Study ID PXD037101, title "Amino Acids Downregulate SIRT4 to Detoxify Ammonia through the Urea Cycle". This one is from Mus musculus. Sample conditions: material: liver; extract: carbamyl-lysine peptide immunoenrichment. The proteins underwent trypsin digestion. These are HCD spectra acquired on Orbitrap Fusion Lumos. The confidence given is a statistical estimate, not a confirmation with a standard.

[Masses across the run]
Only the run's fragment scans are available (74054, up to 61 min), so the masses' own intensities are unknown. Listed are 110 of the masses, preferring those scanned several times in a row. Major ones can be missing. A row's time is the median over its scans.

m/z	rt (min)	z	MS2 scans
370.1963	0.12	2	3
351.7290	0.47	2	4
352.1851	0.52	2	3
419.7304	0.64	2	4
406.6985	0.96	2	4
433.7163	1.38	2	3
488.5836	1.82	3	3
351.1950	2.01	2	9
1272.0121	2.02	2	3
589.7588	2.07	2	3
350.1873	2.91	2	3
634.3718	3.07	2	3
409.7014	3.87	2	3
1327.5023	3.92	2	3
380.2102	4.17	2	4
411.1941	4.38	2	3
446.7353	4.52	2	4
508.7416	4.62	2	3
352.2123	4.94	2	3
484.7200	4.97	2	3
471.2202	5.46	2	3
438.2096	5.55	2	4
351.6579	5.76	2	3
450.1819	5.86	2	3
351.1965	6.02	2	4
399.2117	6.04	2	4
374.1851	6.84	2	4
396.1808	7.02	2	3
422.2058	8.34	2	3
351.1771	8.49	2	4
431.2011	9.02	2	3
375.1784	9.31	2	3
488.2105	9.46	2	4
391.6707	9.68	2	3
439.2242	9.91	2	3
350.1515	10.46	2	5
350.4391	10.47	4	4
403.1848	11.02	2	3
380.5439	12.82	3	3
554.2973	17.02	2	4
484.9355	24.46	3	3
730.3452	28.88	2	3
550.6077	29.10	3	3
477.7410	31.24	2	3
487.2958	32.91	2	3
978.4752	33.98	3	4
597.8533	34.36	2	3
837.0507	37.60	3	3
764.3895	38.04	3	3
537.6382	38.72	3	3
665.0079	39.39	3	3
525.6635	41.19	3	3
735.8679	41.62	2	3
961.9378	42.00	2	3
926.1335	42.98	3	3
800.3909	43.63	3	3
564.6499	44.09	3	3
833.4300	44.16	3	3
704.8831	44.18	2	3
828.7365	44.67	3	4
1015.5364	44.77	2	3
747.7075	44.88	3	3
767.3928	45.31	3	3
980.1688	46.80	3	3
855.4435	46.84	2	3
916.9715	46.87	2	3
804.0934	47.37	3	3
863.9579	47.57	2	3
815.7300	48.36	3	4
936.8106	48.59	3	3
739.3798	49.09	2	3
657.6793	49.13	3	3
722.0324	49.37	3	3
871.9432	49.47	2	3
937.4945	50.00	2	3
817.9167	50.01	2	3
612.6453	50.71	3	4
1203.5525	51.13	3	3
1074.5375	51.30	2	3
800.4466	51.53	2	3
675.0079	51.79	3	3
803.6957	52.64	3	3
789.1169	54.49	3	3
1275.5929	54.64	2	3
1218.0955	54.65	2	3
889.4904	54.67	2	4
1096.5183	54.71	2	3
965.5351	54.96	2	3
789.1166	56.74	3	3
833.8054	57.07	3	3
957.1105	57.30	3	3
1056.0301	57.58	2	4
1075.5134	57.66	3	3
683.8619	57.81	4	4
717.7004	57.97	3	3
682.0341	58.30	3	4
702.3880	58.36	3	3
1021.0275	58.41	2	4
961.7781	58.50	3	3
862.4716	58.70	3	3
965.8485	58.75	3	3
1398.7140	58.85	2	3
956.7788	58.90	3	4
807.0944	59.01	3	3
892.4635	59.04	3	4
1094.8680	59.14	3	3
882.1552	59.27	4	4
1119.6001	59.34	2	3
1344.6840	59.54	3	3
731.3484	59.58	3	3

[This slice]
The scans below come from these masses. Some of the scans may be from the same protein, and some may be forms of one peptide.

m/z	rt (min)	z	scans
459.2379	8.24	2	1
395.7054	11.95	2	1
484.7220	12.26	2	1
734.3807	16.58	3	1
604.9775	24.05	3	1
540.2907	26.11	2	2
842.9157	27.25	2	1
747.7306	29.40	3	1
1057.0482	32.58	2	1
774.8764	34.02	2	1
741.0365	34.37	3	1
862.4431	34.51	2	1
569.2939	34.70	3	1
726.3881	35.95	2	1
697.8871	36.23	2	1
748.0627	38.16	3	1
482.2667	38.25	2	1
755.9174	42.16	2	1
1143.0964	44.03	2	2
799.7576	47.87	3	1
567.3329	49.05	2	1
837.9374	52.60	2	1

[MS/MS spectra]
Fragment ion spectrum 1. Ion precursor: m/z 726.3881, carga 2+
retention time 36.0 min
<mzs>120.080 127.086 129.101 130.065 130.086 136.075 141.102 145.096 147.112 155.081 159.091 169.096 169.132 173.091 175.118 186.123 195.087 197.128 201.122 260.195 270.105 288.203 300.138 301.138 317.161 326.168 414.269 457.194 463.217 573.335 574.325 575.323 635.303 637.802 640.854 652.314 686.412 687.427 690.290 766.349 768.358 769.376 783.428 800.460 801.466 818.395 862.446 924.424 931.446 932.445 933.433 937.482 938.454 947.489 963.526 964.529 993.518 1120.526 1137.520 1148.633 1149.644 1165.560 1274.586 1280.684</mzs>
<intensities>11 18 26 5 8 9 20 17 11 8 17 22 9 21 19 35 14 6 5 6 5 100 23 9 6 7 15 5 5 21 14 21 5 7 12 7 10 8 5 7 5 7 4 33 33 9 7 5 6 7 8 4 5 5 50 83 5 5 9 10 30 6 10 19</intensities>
Assigned peaks:
y2	288.203
y8	963.526
y7 iso1	801.466
y7	800.460
y5	573.335
b2	173.091
y1	175.118
a2	145.096
y9	1148.633
y6	686.412
imm(Y)	136.075
b2-H2O	155.081
b5	652.314
b6	766.349
y7-NH3	783.428
Best hit: TAMK(+57.02)YNLGLDLR (75%)

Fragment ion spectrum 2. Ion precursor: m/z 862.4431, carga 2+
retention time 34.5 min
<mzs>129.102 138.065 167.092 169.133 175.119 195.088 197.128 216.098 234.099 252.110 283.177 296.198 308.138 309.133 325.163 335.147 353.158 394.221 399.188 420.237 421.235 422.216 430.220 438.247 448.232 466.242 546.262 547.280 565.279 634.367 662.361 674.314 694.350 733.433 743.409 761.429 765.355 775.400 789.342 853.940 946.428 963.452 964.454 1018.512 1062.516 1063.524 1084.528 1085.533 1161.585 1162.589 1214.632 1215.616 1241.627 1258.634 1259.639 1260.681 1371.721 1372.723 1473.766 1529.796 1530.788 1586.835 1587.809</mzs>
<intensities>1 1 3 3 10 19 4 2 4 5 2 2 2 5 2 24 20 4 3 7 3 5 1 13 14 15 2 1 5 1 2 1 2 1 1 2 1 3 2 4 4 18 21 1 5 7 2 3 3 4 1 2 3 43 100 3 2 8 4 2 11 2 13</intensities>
Assigned peaks:
y11	1258.634
b4-H2O	335.147
y8 iso1	964.454
b4	353.158
b2	195.088
y8	963.452
b5	466.242
b5-H2O	448.232
a5	438.247
y1	175.119
y9 iso1	1063.524
b3	252.110
y4	565.279
y9	1062.516
b3-H2O	234.099
int PV	197.128
precursor-NH3(2+)	853.940
y8-NH3	946.428
y11-NH3	1241.627
int PTAE	399.188
b15(2+)	775.400
a2	167.092
y10	1161.585
int PV-CO	169.133
a4	325.163
y12	1371.721
b7	662.361
b8	761.429
int PVV	296.198
y14	1529.796
y15	1586.835
int GGT	216.098
a8	733.433
y6	765.355
a7	634.367
int PTAEFQ	674.314
b8-H2O	743.409
Best hit: HGGTIPVVPTAEFQDR (99%)

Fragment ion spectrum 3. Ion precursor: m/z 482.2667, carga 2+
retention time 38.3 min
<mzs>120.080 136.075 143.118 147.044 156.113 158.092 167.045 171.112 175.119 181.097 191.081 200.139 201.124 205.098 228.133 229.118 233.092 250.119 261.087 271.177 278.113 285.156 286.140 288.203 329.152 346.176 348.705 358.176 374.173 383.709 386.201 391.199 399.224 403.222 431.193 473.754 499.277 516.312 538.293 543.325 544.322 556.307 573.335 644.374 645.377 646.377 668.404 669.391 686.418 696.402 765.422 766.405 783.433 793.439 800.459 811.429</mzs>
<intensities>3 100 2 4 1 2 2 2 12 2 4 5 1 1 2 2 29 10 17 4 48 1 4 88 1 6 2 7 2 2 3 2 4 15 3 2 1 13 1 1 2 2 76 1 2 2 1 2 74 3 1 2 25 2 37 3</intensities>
Assigned peaks:
imm(Y)	136.075
y2	288.203
y5	573.335
y6	686.418
b2	278.113
y7	800.459
y7-NH3	783.433
b2-NH3	261.087
y4	516.312
y1	175.119
a2	250.119
int NL-CO	200.139
y2-NH3	271.177
int GLD	286.140
int LGLD	399.224
y3-NH3	386.201
b4-NH3	431.193
b3-NH3	374.173
int LG-CO	143.118
y6-NH3	669.391
y1-NH3	158.092
int NL	228.133
y5-NH3	556.307
int LG	171.112
b3	391.199
int LD	229.118
precursor-NH3(2+)	473.754
int LD-CO	201.124
int NLG	285.156
y6-H2O	668.404
Best hit: YNLGLDLR (99%)

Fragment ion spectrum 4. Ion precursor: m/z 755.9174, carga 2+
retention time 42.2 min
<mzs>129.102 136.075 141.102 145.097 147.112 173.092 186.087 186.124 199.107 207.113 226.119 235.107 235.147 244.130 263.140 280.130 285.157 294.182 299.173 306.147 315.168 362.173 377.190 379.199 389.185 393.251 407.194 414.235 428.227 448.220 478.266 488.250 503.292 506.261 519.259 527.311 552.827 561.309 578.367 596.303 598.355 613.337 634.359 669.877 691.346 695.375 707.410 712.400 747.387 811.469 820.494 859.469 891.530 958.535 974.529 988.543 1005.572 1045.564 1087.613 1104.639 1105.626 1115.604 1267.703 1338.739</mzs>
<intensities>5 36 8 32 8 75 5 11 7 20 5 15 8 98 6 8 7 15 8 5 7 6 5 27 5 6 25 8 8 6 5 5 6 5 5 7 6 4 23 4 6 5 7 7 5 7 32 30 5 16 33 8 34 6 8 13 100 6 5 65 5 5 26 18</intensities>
Assigned peaks:
y8	1005.572
b3	244.130
b2	173.092
y9	1104.639
imm(Y)	136.075
y7	891.530
y6	820.494
a2	145.097
y5	707.410
a4	379.199
y10	1267.703
b4	407.194
y4	578.367
int AY-CO	207.113
y11	1338.739
int AY	235.107
y2	294.182
y8-NH3	988.543
int YV-CO	235.147
int EK(+57.02)V	414.235
y1	147.112
int NAI	299.173
int EK(+57.02)	315.168
int VNA	285.157
y10(2+)	634.359
y11(2+)	669.877
int YV	263.140
int AYVN	448.220
y8(2+)	503.292
y3	393.251
y9(2+)	552.827
b4-H2O	389.185
int AAY	306.147
y1-H2O	129.102
b5	506.261
b5-H2O	488.250
b3-H2O	226.119
a5	478.266
y9-NH3	1087.613
b7	691.346
int NA	186.087
Best hit: TAAYVNAIEK(+57.02)VFK (75%)

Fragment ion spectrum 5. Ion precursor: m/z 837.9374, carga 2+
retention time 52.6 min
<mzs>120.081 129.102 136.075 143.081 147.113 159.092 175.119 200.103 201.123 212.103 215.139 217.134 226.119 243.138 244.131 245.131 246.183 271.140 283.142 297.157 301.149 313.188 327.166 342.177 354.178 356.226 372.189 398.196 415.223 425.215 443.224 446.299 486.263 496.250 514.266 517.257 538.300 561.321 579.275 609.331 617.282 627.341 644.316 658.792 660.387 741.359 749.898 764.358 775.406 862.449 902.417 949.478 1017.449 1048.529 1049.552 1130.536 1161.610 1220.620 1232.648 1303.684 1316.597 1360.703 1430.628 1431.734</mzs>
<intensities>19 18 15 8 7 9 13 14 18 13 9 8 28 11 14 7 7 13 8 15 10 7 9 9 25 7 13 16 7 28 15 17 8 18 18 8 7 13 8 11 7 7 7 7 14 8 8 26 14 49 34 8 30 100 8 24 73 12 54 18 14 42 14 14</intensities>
Assigned peaks:
y9	1048.529
y10	1161.610
y11	1232.648
y8	862.449
y13	1360.703
b3-H2O	226.119
b6-H2O	425.215
b5-H2O	354.178
b7-H2O	496.250
int SL	201.123
y1-H2O	129.102
y12	1303.684
b7	514.266
y4	446.299
b4-H2O	297.157
b6	443.224
y7	775.406
y6	660.387
b3	244.131
b14	1316.597
y14	1431.734
int AGA	200.103
y5	561.321
b5	372.189
int AGAA	271.140
b8-H2O	609.331
int ATAG	301.149
imm(W)	159.092
a7	486.263
b2	143.081
y2	246.183
b8	627.341
y1	147.113
int GAAL	313.188
Best hit: AATAGAALWSDVDSLVK (98%)

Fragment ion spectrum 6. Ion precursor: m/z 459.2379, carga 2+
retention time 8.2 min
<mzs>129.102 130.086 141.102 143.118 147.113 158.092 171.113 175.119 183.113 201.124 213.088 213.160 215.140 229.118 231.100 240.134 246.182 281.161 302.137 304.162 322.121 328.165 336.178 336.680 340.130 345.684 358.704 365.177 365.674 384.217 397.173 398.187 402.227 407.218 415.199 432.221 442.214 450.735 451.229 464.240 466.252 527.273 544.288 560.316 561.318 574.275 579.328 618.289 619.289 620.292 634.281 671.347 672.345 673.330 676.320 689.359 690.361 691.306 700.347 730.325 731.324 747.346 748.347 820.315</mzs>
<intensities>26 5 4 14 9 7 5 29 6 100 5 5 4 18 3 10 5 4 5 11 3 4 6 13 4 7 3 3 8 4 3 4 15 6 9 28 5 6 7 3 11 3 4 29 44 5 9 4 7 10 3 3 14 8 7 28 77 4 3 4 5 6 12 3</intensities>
Assigned peaks:
a2	201.124
y4	560.316
y1	175.119
y3	432.221
y5	689.359
b2	229.118
y2	304.162
y1-NH3	158.092
y5-H2O(2+)	336.178
y5-H2O	671.347
Best hit: DLEKQER (98%)

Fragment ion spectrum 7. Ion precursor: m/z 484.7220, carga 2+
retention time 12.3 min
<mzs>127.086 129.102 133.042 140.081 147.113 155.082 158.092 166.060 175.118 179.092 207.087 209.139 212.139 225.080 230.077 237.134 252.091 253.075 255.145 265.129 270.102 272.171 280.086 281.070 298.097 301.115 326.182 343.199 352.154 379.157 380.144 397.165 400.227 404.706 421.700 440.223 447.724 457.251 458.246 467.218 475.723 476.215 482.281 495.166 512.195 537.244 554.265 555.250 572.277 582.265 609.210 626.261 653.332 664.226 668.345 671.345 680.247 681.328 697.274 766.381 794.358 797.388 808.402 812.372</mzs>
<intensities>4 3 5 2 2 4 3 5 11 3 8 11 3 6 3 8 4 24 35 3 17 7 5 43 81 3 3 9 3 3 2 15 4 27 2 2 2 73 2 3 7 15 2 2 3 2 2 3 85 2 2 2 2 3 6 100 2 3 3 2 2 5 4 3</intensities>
Assigned peaks:
y7	671.345
y6	572.277
b2	298.097
y5	457.251
y2-NH3	255.145
y8(2+)	404.706
a2	270.102
b3	397.165
int HV-CO	209.139
y1	175.118
int HV	237.134
y2	272.171
a1	133.042
b2-H2O	280.086
y8	808.402
y4	400.227
b7	697.274
b3-H2O	379.157
y6-NH3	555.250
y1-NH3	158.092
y3-NH3	326.182
b4	512.195
int DGGA	301.115
int DGG	230.077
y7-H2O	653.332
y6-H2O	554.265
y5-NH3	440.223
Best hit: C(+57.02)HVDGGAPR (99%)

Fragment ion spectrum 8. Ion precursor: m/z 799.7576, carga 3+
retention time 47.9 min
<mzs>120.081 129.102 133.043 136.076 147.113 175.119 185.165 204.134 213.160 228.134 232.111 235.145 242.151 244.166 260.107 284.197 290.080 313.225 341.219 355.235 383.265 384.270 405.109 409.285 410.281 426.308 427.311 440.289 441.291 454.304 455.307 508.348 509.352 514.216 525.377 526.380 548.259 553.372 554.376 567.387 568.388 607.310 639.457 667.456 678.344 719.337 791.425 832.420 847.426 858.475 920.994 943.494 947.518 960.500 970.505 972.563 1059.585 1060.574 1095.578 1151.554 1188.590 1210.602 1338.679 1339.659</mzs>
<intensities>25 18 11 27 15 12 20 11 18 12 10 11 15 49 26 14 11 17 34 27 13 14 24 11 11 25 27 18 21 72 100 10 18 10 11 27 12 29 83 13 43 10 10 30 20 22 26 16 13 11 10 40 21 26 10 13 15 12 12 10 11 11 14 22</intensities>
Assigned peaks:
a2	185.165
b2	213.160
y11	1059.585
y9	847.426
y1	175.119
Best hit: VLDEVEAALTGTHVLGEAGTSVAR selected as M+2 (60%)

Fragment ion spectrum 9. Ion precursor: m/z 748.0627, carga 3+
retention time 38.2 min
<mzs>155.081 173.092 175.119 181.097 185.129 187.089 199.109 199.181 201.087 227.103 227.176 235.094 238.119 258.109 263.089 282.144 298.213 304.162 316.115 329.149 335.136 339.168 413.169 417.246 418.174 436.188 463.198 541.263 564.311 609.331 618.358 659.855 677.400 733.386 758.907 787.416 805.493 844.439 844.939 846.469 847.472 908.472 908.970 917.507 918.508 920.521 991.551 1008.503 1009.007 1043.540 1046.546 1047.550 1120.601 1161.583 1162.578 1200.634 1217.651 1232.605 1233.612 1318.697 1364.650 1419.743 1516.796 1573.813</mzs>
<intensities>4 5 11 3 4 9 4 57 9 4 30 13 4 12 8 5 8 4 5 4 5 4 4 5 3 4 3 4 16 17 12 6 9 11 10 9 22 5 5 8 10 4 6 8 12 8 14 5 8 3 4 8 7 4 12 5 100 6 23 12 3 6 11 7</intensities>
Assigned peaks:
y10	1217.651
a2	199.181
b2	227.176
b13-H2O	1233.612
y6	805.493
y10(2+)	609.331
y4	564.311
y8	991.551
int AEG	258.109
y11	1318.697
y13	1516.796
y1	175.119
y13(2+)	758.907
y5	677.400
y14(2+)	787.416
int AE	201.087
y7	920.521
y19(2+) iso1	1009.007
b3	298.213
y9	1120.601
y14	1573.813
y12	1419.743
y17(2+) iso1	908.970
y11(2+)	659.855
y10-NH3	1200.634
y15(2+) iso1	844.939
y3	417.246
int AE-CO	173.092
y19(2+)	1008.503
int EAD	316.115
y15(2+)	844.439
int PT	199.109
int PEAD	413.169
y17(2+)	908.472
int AEGA	329.149
y2	304.162
int IA	185.129
int PEADK	541.263
int GP	155.081
int PE	227.103
int PT-H2O	181.097
Best hit: IIAEGANGPTTPEADKIFLER (99%)
Likely co-fragmented peptide: MMADEALDSGLVSR/2 at m/z 747.85, with b2 263.089, y6 618.358, y7 733.386, y8 846.469, y9 917.507, y10 1046.546, y12 1232.605

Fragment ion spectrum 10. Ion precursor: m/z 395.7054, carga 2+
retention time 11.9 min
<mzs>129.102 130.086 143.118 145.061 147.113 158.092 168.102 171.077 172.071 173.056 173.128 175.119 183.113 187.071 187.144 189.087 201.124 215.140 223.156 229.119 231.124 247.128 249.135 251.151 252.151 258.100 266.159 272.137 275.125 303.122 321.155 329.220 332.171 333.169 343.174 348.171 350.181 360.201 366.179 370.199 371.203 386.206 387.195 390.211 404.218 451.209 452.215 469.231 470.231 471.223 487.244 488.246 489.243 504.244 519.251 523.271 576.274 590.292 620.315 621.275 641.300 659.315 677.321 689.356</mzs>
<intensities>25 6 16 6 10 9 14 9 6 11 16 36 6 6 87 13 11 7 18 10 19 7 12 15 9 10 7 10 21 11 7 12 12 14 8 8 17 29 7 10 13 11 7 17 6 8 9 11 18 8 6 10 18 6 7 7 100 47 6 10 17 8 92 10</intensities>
Assigned peaks:
y6	677.321
y5	590.292
y1	175.119
y3	360.201
y4	489.243
a2	173.128
b2	201.124
y2-NH3	272.137
y1-NH3	158.092
y6-H2O	659.315
y3-NH3	343.174
precursor-NH3(2+)	387.195
b2-H2O	183.113
Best hit: ISTEANR (90%)

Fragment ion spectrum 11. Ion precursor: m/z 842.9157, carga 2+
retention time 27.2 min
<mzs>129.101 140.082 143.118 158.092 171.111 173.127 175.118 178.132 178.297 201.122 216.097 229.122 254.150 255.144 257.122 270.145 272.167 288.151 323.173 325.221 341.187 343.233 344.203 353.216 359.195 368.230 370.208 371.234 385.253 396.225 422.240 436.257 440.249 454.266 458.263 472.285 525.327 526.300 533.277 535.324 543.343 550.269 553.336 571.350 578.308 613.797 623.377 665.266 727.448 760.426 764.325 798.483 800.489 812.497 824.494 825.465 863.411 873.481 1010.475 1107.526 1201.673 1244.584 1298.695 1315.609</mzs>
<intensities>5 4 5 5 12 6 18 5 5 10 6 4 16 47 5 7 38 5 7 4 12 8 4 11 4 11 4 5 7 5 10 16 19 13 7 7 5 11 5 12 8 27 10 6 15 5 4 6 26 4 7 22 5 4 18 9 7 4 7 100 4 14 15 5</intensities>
Assigned peaks:
y9	1107.526
y1	175.118
b6	578.308
y10	1244.584
b2	171.111
y6	764.325
y8	1010.475
y7	863.411
y5	665.266
y1-NH3	158.092
y11	1315.609
y10-H2O(2+)	613.797
int GAQ	257.122
a2	143.118
b4	370.208
Best hit: LGAQAHPFVVDC(+57.02)SQR (99%)

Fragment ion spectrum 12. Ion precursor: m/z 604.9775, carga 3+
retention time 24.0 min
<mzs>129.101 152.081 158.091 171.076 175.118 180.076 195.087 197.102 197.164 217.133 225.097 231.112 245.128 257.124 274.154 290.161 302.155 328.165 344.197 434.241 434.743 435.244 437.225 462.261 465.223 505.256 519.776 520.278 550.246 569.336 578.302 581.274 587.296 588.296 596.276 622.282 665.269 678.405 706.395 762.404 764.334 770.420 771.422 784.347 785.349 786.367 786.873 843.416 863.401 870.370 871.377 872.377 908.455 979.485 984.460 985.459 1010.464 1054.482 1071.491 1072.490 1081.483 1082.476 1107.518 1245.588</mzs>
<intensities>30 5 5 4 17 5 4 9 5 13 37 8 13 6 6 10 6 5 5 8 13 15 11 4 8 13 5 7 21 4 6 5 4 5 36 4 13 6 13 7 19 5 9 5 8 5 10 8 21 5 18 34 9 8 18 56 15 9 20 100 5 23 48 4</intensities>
Compared with scan 11, this peptide measures about 128.09 Da heavier. The peaks in common include scan 11's y1, y5, y6, y7, y8 and y9. Shifted by that mass: scan 11's b6 to 706.395 (b7 here).
Assigned peaks:
y9	1107.518
y4	550.246
y7	863.401
y6	764.334
y1	175.118
y8	1010.464
b7	706.395
y5	665.269
int GAQ	257.124
a7	678.405
y1-NH3	158.091
int PFV	344.197
y14(2+)	786.367
b6	569.336
Best hit: KLGAQAHPFVVDC(+57.02)SQR (99%)

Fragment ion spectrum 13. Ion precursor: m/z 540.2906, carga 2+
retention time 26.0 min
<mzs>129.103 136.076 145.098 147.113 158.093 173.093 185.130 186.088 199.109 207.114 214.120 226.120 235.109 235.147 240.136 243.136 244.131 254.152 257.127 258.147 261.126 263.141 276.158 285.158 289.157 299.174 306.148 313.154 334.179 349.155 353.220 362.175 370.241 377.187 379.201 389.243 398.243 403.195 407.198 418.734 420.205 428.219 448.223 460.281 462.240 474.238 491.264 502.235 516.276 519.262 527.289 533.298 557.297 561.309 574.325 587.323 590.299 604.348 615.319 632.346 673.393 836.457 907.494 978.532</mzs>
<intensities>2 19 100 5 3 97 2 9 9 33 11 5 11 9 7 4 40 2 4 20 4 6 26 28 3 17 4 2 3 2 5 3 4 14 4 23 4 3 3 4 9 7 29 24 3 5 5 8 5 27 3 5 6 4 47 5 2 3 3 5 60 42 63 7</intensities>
Assigned peaks:
a2	145.098
b2	173.093
y8	907.494
y6	673.393
y5	574.325
y7	836.457
b3	244.131
int AY-CO	207.114
int AYVN	448.223
int VNA	285.158
y2	276.158
y4	460.281
y3	389.243
y2-H2O	258.147
imm(Y)	136.076
int NAI	299.174
int YVN	377.187
int AY	235.109
int VN	214.120
int YV-CO	235.147
int NA	186.088
int NAIE	428.219
y9	978.532
int YV	263.141
y5-NH3	557.297
b3-H2O	226.120
y1	147.113
y7(2+)	418.734
int VNAI	398.243
a4	379.201
int IE	243.136
int AAY	306.148
int AYV	334.179
int NA-CO	158.093
b4	407.198
y1-H2O	129.103
int AI	185.130
Best hit: TAAYVNAIEK (99%)

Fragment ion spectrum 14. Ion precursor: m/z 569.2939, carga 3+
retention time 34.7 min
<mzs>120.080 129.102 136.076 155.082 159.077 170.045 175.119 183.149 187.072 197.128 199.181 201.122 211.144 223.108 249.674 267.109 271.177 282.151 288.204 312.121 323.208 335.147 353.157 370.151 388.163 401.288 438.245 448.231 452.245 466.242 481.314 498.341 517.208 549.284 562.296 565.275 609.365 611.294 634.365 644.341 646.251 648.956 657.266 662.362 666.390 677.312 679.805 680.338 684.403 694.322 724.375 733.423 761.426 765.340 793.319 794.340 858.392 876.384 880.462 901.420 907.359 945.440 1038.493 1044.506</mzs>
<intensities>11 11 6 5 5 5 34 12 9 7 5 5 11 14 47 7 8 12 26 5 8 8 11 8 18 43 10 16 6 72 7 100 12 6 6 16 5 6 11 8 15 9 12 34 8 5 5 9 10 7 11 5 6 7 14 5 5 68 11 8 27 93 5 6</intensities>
Against scan 2, this peptide measures about 18.01 Da lighter. Shared peaks include scan 2's b4, b5, b7, b8, y1, y4 and y6. Moved by the same mass: scan 2's y8 to 945.440, y9 to 1044.506.
Assigned peaks:
y8	945.440
b5	466.242
b7	662.362
y1	175.119
b5-H2O	448.231
y4	565.275
b6(2+)	282.151
imm(F)	120.080
b4	353.157
a7	634.365
a5	438.245
b7-H2O	644.341
b4-H2O	335.147
y6	765.340
y5	694.322
b8	761.426
y9	1044.506
b12-H2O(2+)	562.296
Best hit: HGGTIPVVPT(-18.01)AEFQDR (85%)

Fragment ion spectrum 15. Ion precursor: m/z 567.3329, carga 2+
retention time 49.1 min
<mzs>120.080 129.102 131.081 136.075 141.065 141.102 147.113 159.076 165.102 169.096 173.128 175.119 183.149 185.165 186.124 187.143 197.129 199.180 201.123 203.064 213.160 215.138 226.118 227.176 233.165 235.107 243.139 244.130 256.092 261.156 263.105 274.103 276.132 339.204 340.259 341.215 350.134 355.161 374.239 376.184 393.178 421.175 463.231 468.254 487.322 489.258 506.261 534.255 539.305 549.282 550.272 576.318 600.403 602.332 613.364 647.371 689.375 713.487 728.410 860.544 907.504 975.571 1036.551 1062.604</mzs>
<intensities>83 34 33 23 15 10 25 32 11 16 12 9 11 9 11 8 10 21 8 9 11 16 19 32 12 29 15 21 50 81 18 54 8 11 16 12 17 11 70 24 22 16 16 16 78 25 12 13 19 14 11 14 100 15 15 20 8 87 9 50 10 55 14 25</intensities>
Assigned peaks:
y5	600.403
y6	713.487
imm(F)	120.080
y2	261.156
y4	487.322
y3	374.239
y8	975.571
b3	274.103
b3-H2O	256.092
y1-H2O	129.102
a2	131.081
b2	159.076
int LL	227.176
y9	1062.604
y1	147.113
int DFL	376.184
a4	393.178
int LL-CO	199.180
y2-NH3	244.130
int SDF	350.134
int LLL	340.259
b4	421.175
b2-H2O	141.065
b5	534.255
int LLN	341.215
a5	506.261
int SD	203.064
Best hit: ASDFLLLLNK (99%)

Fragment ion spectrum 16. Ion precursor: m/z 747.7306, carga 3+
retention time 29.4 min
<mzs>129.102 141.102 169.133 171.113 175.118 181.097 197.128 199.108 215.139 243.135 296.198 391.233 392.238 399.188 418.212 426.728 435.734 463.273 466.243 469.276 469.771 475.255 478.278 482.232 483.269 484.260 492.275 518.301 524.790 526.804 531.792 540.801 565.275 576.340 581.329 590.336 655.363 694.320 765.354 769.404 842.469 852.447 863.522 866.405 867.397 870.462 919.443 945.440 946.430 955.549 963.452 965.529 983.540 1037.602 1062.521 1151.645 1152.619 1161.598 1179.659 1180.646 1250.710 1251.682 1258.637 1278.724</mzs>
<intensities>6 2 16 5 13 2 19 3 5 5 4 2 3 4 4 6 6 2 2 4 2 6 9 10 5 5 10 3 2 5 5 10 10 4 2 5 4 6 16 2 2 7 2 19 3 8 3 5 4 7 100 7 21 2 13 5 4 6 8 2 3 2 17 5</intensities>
Relative to scan 2, the neutral mass is about 517.30 Da heavier. Shared peaks include that scan's y1, y4, y6, y8, y9, y10 and y11. Shifted by that mass: scan 2's b3 to 769.404 (b7 here), b4 to 870.462 (b8 here), b5 to 983.540 (b9 here), b7 to 1179.659 (b11 here), b8 to 1278.724 (b12 here).
Assigned peaks:
y8	963.452
b9	983.540
y7	866.405
int PV	197.128
y11	1258.637
y6	765.354
int PV-CO	169.133
y1	175.118
y9	1062.521
b9(2+)	492.275
y8(2+)	482.232
b10(2+)	540.801
y4	565.275
b11	1179.659
b8	870.462
b8-H2O	852.447
b9-H2O	965.529
a9	955.549
y5	694.320
b8(2+)	435.734
y10	1161.598
b8-H2O(2+)	426.728
y8-H2O	945.440
int PT-CO	171.113
b11(2+)	590.336
b12	1278.724
b10-H2O(2+)	531.792
int TI	215.139
b9-H2O(2+)	483.269
y8-NH3	946.430
int PVV	296.198
b5	655.363
int PTAE	399.188
y3	418.212
int PT	199.108
b4	518.301
a8	842.469
int PT-H2O	181.097
b11-H2O(2+)	581.329
b7	769.404
Best hit: KFGK(+57.02)HGGTIPVVPTAEFQDR (60%); or KFGKH(+57.02)GGTIPVVPTAEFQDR (5%)
The doubt is over which residue is modified.

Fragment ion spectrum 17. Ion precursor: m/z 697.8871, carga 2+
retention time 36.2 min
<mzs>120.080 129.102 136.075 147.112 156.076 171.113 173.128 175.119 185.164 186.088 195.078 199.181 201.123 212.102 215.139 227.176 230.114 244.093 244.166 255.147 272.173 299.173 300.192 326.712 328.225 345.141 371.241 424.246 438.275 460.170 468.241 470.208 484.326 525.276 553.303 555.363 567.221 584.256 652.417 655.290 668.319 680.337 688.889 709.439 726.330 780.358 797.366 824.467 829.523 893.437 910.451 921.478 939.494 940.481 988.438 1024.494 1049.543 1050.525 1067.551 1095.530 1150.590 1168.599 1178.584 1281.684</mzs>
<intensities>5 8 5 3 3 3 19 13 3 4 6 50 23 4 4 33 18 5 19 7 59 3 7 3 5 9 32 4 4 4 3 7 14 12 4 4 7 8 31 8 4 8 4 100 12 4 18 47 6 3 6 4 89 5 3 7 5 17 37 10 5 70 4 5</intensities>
Assigned peaks:
y7	709.439
y9	939.494
y11	1168.599
y2	272.173
a2	199.181
y8	824.467
y10	1067.551
b2	227.176
y3	371.241
y6	652.417
int TQ	230.114
y10-NH3	1050.525
y4	484.326
y1	175.119
b7-NH3	726.330
y10-H2O(2+)	525.276
int TQD	345.141
y2-NH3	255.147
int QD	244.093
b3	328.225
y11-H2O	1150.590
y12	1281.684
y10-H2O	1049.543
b5-H2O	553.303
b4-H2O	438.275
int TQDD	460.170
int LT	215.139
precursor-H2O(2+)	688.889
y9-H2O	921.478
int TQ-H2O	212.102
y5	555.363
y6(2+)	326.712
b9-H2O	893.437
Best hit: LLTQDDGPALVPR (99%)
Likely co-fragmented peptide: SLVANLAAANC(+57.02)YK/2 at m/z 697.86, with y1 147.112, b2 201.123, b3 300.192, y3 470.208, y4 584.256, y5 655.290, y7 797.366, y8 910.451, y9 1024.494, y10 1095.530

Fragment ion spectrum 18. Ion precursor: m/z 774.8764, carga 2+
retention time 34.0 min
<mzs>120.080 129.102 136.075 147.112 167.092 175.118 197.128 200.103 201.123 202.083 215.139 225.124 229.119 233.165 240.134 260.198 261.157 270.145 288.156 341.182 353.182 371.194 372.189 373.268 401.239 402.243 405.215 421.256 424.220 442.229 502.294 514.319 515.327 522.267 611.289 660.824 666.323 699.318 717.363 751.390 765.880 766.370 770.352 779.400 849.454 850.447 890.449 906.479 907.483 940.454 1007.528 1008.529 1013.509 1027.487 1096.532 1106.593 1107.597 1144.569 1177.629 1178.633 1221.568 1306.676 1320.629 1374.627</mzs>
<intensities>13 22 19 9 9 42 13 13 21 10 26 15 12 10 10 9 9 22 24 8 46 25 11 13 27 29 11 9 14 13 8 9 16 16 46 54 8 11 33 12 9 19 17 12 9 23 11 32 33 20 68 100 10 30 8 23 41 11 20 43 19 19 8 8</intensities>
Assigned peaks:
y11(2+)	660.824
y10(2+)	611.289
y1	175.118
y12(2+)	717.363
y9	1027.487
b8	850.447
a2	201.123
y8	940.454
y10	1221.568
precursor-NH3(2+)	766.370
imm(Y)	136.075
y6	770.352
b4	522.267
y7(2+)	442.229
b7	779.400
b2	229.119
int GLAY	405.215
y5	699.318
b9	1013.509
precursor-H2O(2+)	765.880
b10-H2O	1096.532
b12	1374.627
y11	1320.629
b6	666.323
Best hit: DIVH(+57.02)SGLAYTMER (90%)

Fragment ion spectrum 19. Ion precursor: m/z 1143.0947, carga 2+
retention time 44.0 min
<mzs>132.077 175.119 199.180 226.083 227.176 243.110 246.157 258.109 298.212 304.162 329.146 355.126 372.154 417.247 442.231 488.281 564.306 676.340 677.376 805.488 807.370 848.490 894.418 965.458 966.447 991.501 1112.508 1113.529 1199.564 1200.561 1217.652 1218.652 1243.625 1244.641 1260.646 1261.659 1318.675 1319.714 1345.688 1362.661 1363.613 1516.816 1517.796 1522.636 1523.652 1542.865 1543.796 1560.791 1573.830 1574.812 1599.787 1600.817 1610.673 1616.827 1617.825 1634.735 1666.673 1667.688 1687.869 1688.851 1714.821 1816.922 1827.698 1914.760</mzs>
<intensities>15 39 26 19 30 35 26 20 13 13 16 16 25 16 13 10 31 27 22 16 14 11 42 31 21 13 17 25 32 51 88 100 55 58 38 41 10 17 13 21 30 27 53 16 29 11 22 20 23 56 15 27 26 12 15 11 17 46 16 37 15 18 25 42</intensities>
Assigned peaks: no ion series assigned
Best hit: unknown

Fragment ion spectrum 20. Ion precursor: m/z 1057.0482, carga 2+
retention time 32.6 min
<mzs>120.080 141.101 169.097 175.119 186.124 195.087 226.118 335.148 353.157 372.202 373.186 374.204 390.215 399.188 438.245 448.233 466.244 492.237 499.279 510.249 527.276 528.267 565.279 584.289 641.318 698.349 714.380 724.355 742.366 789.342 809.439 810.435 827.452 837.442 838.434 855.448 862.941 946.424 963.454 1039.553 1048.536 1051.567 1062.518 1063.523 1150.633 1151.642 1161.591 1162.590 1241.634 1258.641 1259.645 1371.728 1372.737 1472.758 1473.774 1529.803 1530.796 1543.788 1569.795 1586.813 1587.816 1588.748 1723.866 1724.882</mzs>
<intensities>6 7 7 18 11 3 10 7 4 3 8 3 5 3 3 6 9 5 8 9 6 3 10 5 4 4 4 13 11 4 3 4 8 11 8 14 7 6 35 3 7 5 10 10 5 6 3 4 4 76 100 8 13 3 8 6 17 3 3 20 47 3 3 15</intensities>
Relative to scan 2, this peptide measures about 389.21 Da heavier. The peaks in common include scan 2's y4, y8, y9, y10, y11, y12, y14 and y15. Shifted by that mass: scan 2's b2 to 584.289 (b5 here), b3 to 641.318 (b6 here), b4 to 742.366 (b7 here), b5 to 855.448 (b8 here), b7 to 1051.567 (b10 here).
Assigned peaks:
y11 iso1	1259.645
y11	1258.641
y8	963.454
y15	1586.813
y1	175.119
b15-H2O	1530.796
b8	855.448
b7-H2O	724.355
y12 iso1	1372.737
b7	742.366
b8-H2O	837.442
y4	565.279
y9 iso1	1063.523
y9	1062.518
b4-NH3	510.249
b8-NH3	838.434
b3-NH3	373.186
y12	1371.728
a8	827.452
a4	499.279
precursor-NH3(2+)	1048.536
b4	527.276
y14	1529.803
b11 iso1	1151.642
imm(F)	120.080
y8-NH3	946.424
b3	390.215
b11	1150.633
b5	584.289
b10	1051.567
y10 iso1	1162.590
y11-NH3	1241.634
b6	641.318
int HGGT	353.157
int HG	195.087
b3-H2O	372.202
y16	1723.866
y13	1472.758
y10	1161.591
int PTAE	399.188
y15-NH3	1569.795
Best hit: FGK(+57.02)HGGTIPVVPTAEFQDR (70%)

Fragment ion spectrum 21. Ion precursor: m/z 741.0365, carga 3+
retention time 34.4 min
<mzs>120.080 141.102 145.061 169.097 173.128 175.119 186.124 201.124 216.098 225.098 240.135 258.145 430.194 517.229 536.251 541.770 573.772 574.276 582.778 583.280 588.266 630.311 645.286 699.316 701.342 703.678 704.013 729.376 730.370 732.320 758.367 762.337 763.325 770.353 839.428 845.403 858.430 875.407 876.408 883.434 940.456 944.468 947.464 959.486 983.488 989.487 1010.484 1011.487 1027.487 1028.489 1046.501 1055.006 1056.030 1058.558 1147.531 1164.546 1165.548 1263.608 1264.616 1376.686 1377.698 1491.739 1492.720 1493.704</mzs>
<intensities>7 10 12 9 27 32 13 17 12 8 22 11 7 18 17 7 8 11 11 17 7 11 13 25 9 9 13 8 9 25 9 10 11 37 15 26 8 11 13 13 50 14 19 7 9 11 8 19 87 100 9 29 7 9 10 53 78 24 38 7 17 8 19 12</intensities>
Relative to scan 18, the neutral mass is about 672.35 Da heavier. Recurring here: that scan's y1, y5, y6, y8 and y9.
Assigned peaks:
y9 iso1	1028.489
y9	1027.487
y10	1164.546
y8	940.456
b12-NH3	1264.616
y6	770.353
y1	175.119
a2	173.128
b8	845.403
y5	699.316
y11	1263.608
b3-H2O	240.135
int SEK(+57.02)D	517.229
b2	201.124
y4	536.251
y7	883.434
int SGA	216.098
int SG	145.061
b3	258.145
y10-H2O(2+) iso1	574.276
y10(2+)	582.778
y10-NH3	1147.531
b7	730.370
y13	1491.739
int HS	225.098
y10-H2O(2+)	573.772
int EK(+57.02)D	430.194
y12	1376.686
b18(2+)	959.486
Best hit: ISGASEK(+57.02)DIVHSGLAYTMER (65%)

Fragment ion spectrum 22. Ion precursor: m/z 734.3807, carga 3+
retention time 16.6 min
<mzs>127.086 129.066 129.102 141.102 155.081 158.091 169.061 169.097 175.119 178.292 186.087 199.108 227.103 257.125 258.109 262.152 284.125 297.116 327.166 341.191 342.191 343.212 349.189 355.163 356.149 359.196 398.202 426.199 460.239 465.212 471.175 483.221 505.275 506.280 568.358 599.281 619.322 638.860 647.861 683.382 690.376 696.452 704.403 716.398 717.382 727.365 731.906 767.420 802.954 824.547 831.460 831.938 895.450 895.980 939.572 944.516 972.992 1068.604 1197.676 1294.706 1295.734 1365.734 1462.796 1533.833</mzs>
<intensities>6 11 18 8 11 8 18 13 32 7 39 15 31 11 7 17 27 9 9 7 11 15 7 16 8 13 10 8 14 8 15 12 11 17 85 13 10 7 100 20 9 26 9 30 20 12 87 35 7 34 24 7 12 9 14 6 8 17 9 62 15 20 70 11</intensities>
Assigned peaks:
y11(2+)	647.861
y13(2+)	731.906
y5	568.358
y13	1462.796
y11	1294.706
b2	186.087
y14(2+)	767.420
y7	824.547
y1	175.119
int PE	227.103
int GPE	284.125
y6	696.452
y16(2+)	831.460
y12(2+)	683.382
y12	1365.734
b2-NH3	169.061
y9	1068.604
int AGPE	355.163
int PEED	471.175
y3	343.212
int PE-CO	199.108
y8	939.572
int AP	169.097
int PEEDKK	727.365
y14	1533.833
int AG	129.066
int GP	155.081
b3	257.125
y17(2+)	895.980
b4-NH3	297.116
y10	1197.676
y19(2+)	972.992
int PEGAA	426.199
int AP-CO	141.102
a2	158.091
y15(2+)	802.954
int EGA	258.109
y11-H2O(2+)	638.860
int GP-CO	127.086
y18(2+)	944.516
Best hit: GQAGPEGAAPAPEEDKKPKPAR (99%)

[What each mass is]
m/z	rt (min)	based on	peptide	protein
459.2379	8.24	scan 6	DLEKQER	Hyou1
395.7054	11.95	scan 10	ISTEANR	Rp2
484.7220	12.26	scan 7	C(+57.02)HVDGGAPR	Icam1
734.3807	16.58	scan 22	GQAGPEGAAPAPEEDKKPKPAR	Hyou1
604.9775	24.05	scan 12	KLGAQAHPFVVDC(+57.02)SQR	Hsd17b11
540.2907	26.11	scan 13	TAAYVNAIEK	Glud1
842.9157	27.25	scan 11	LGAQAHPFVVDC(+57.02)SQR	Hsd17b11
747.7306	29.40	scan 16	KFGK(+57.02)HGGTIPVVPTAEFQDR (uncertain)	Glud1, if the peptide is right
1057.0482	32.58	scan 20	FGK(+57.02)HGGTIPVVPTAEFQDR (uncertain)	Glud1, if the peptide is right
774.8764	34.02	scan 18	DIVH(+57.02)SGLAYTMER	Glud1
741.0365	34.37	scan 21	ISGASEK(+57.02)DIVHSGLAYTMER (uncertain)	Glud1, if the peptide is right
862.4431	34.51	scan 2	HGGTIPVVPTAEFQDR	Glud1
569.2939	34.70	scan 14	HGGTIPVVPT(-18.01)AEFQDR	Glud1
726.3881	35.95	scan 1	TAMK(+57.02)YNLGLDLR (uncertain)	Glud1, if the peptide is right
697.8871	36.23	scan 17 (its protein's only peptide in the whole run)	LLTQDDGPALVPR	Iba57 (rests on one peptide)
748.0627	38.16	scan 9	IIAEGANGPTTPEADKIFLER	Glud1
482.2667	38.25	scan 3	YNLGLDLR	Glud1
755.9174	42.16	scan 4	TAAYVNAIEK(+57.02)VFK (uncertain)	Glud1, if the peptide is right
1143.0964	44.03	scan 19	unlabelled	-
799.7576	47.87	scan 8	VLDEVEAALTGTHVLGEAGTSVAR selected as M+2 (uncertain)	Apol9b, if the peptide is right
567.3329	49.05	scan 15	ASDFLLLLNK	Rp2
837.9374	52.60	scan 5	AATAGAALWSDVDSLVK	Apol9b

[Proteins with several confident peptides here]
- Scans 2, 3, 9, 13, 14 and 18: 5 peptides of Glutamate dehydrogenase 1, mitochondrial (Glud1, P26443). These scans cover residues 400-420, 481-496, 504-516 and 528-545 of its 558 residues. Scans 1, 4, 16, 20 and 21 may belong here too.
- Scans 6 and 22: 2 peptides of Hypoxia up-regulated protein 1 (Hyou1, Q9JKR6). These scans cover residues 670-691 and 730-736 of its 999 residues.
- Scans 10 and 15: 2 peptides of Protein XRP2 (Rp2, Q9EPK2). These scans cover residues 209-215 and 282-291 of its 347 residues.
- Scans 11 and 12: 2 peptides of Estradiol 17-beta-dehydrogenase 11 (Hsd17b11, Q9EQ06). These scans cover residues 82-97 of its 298 residues.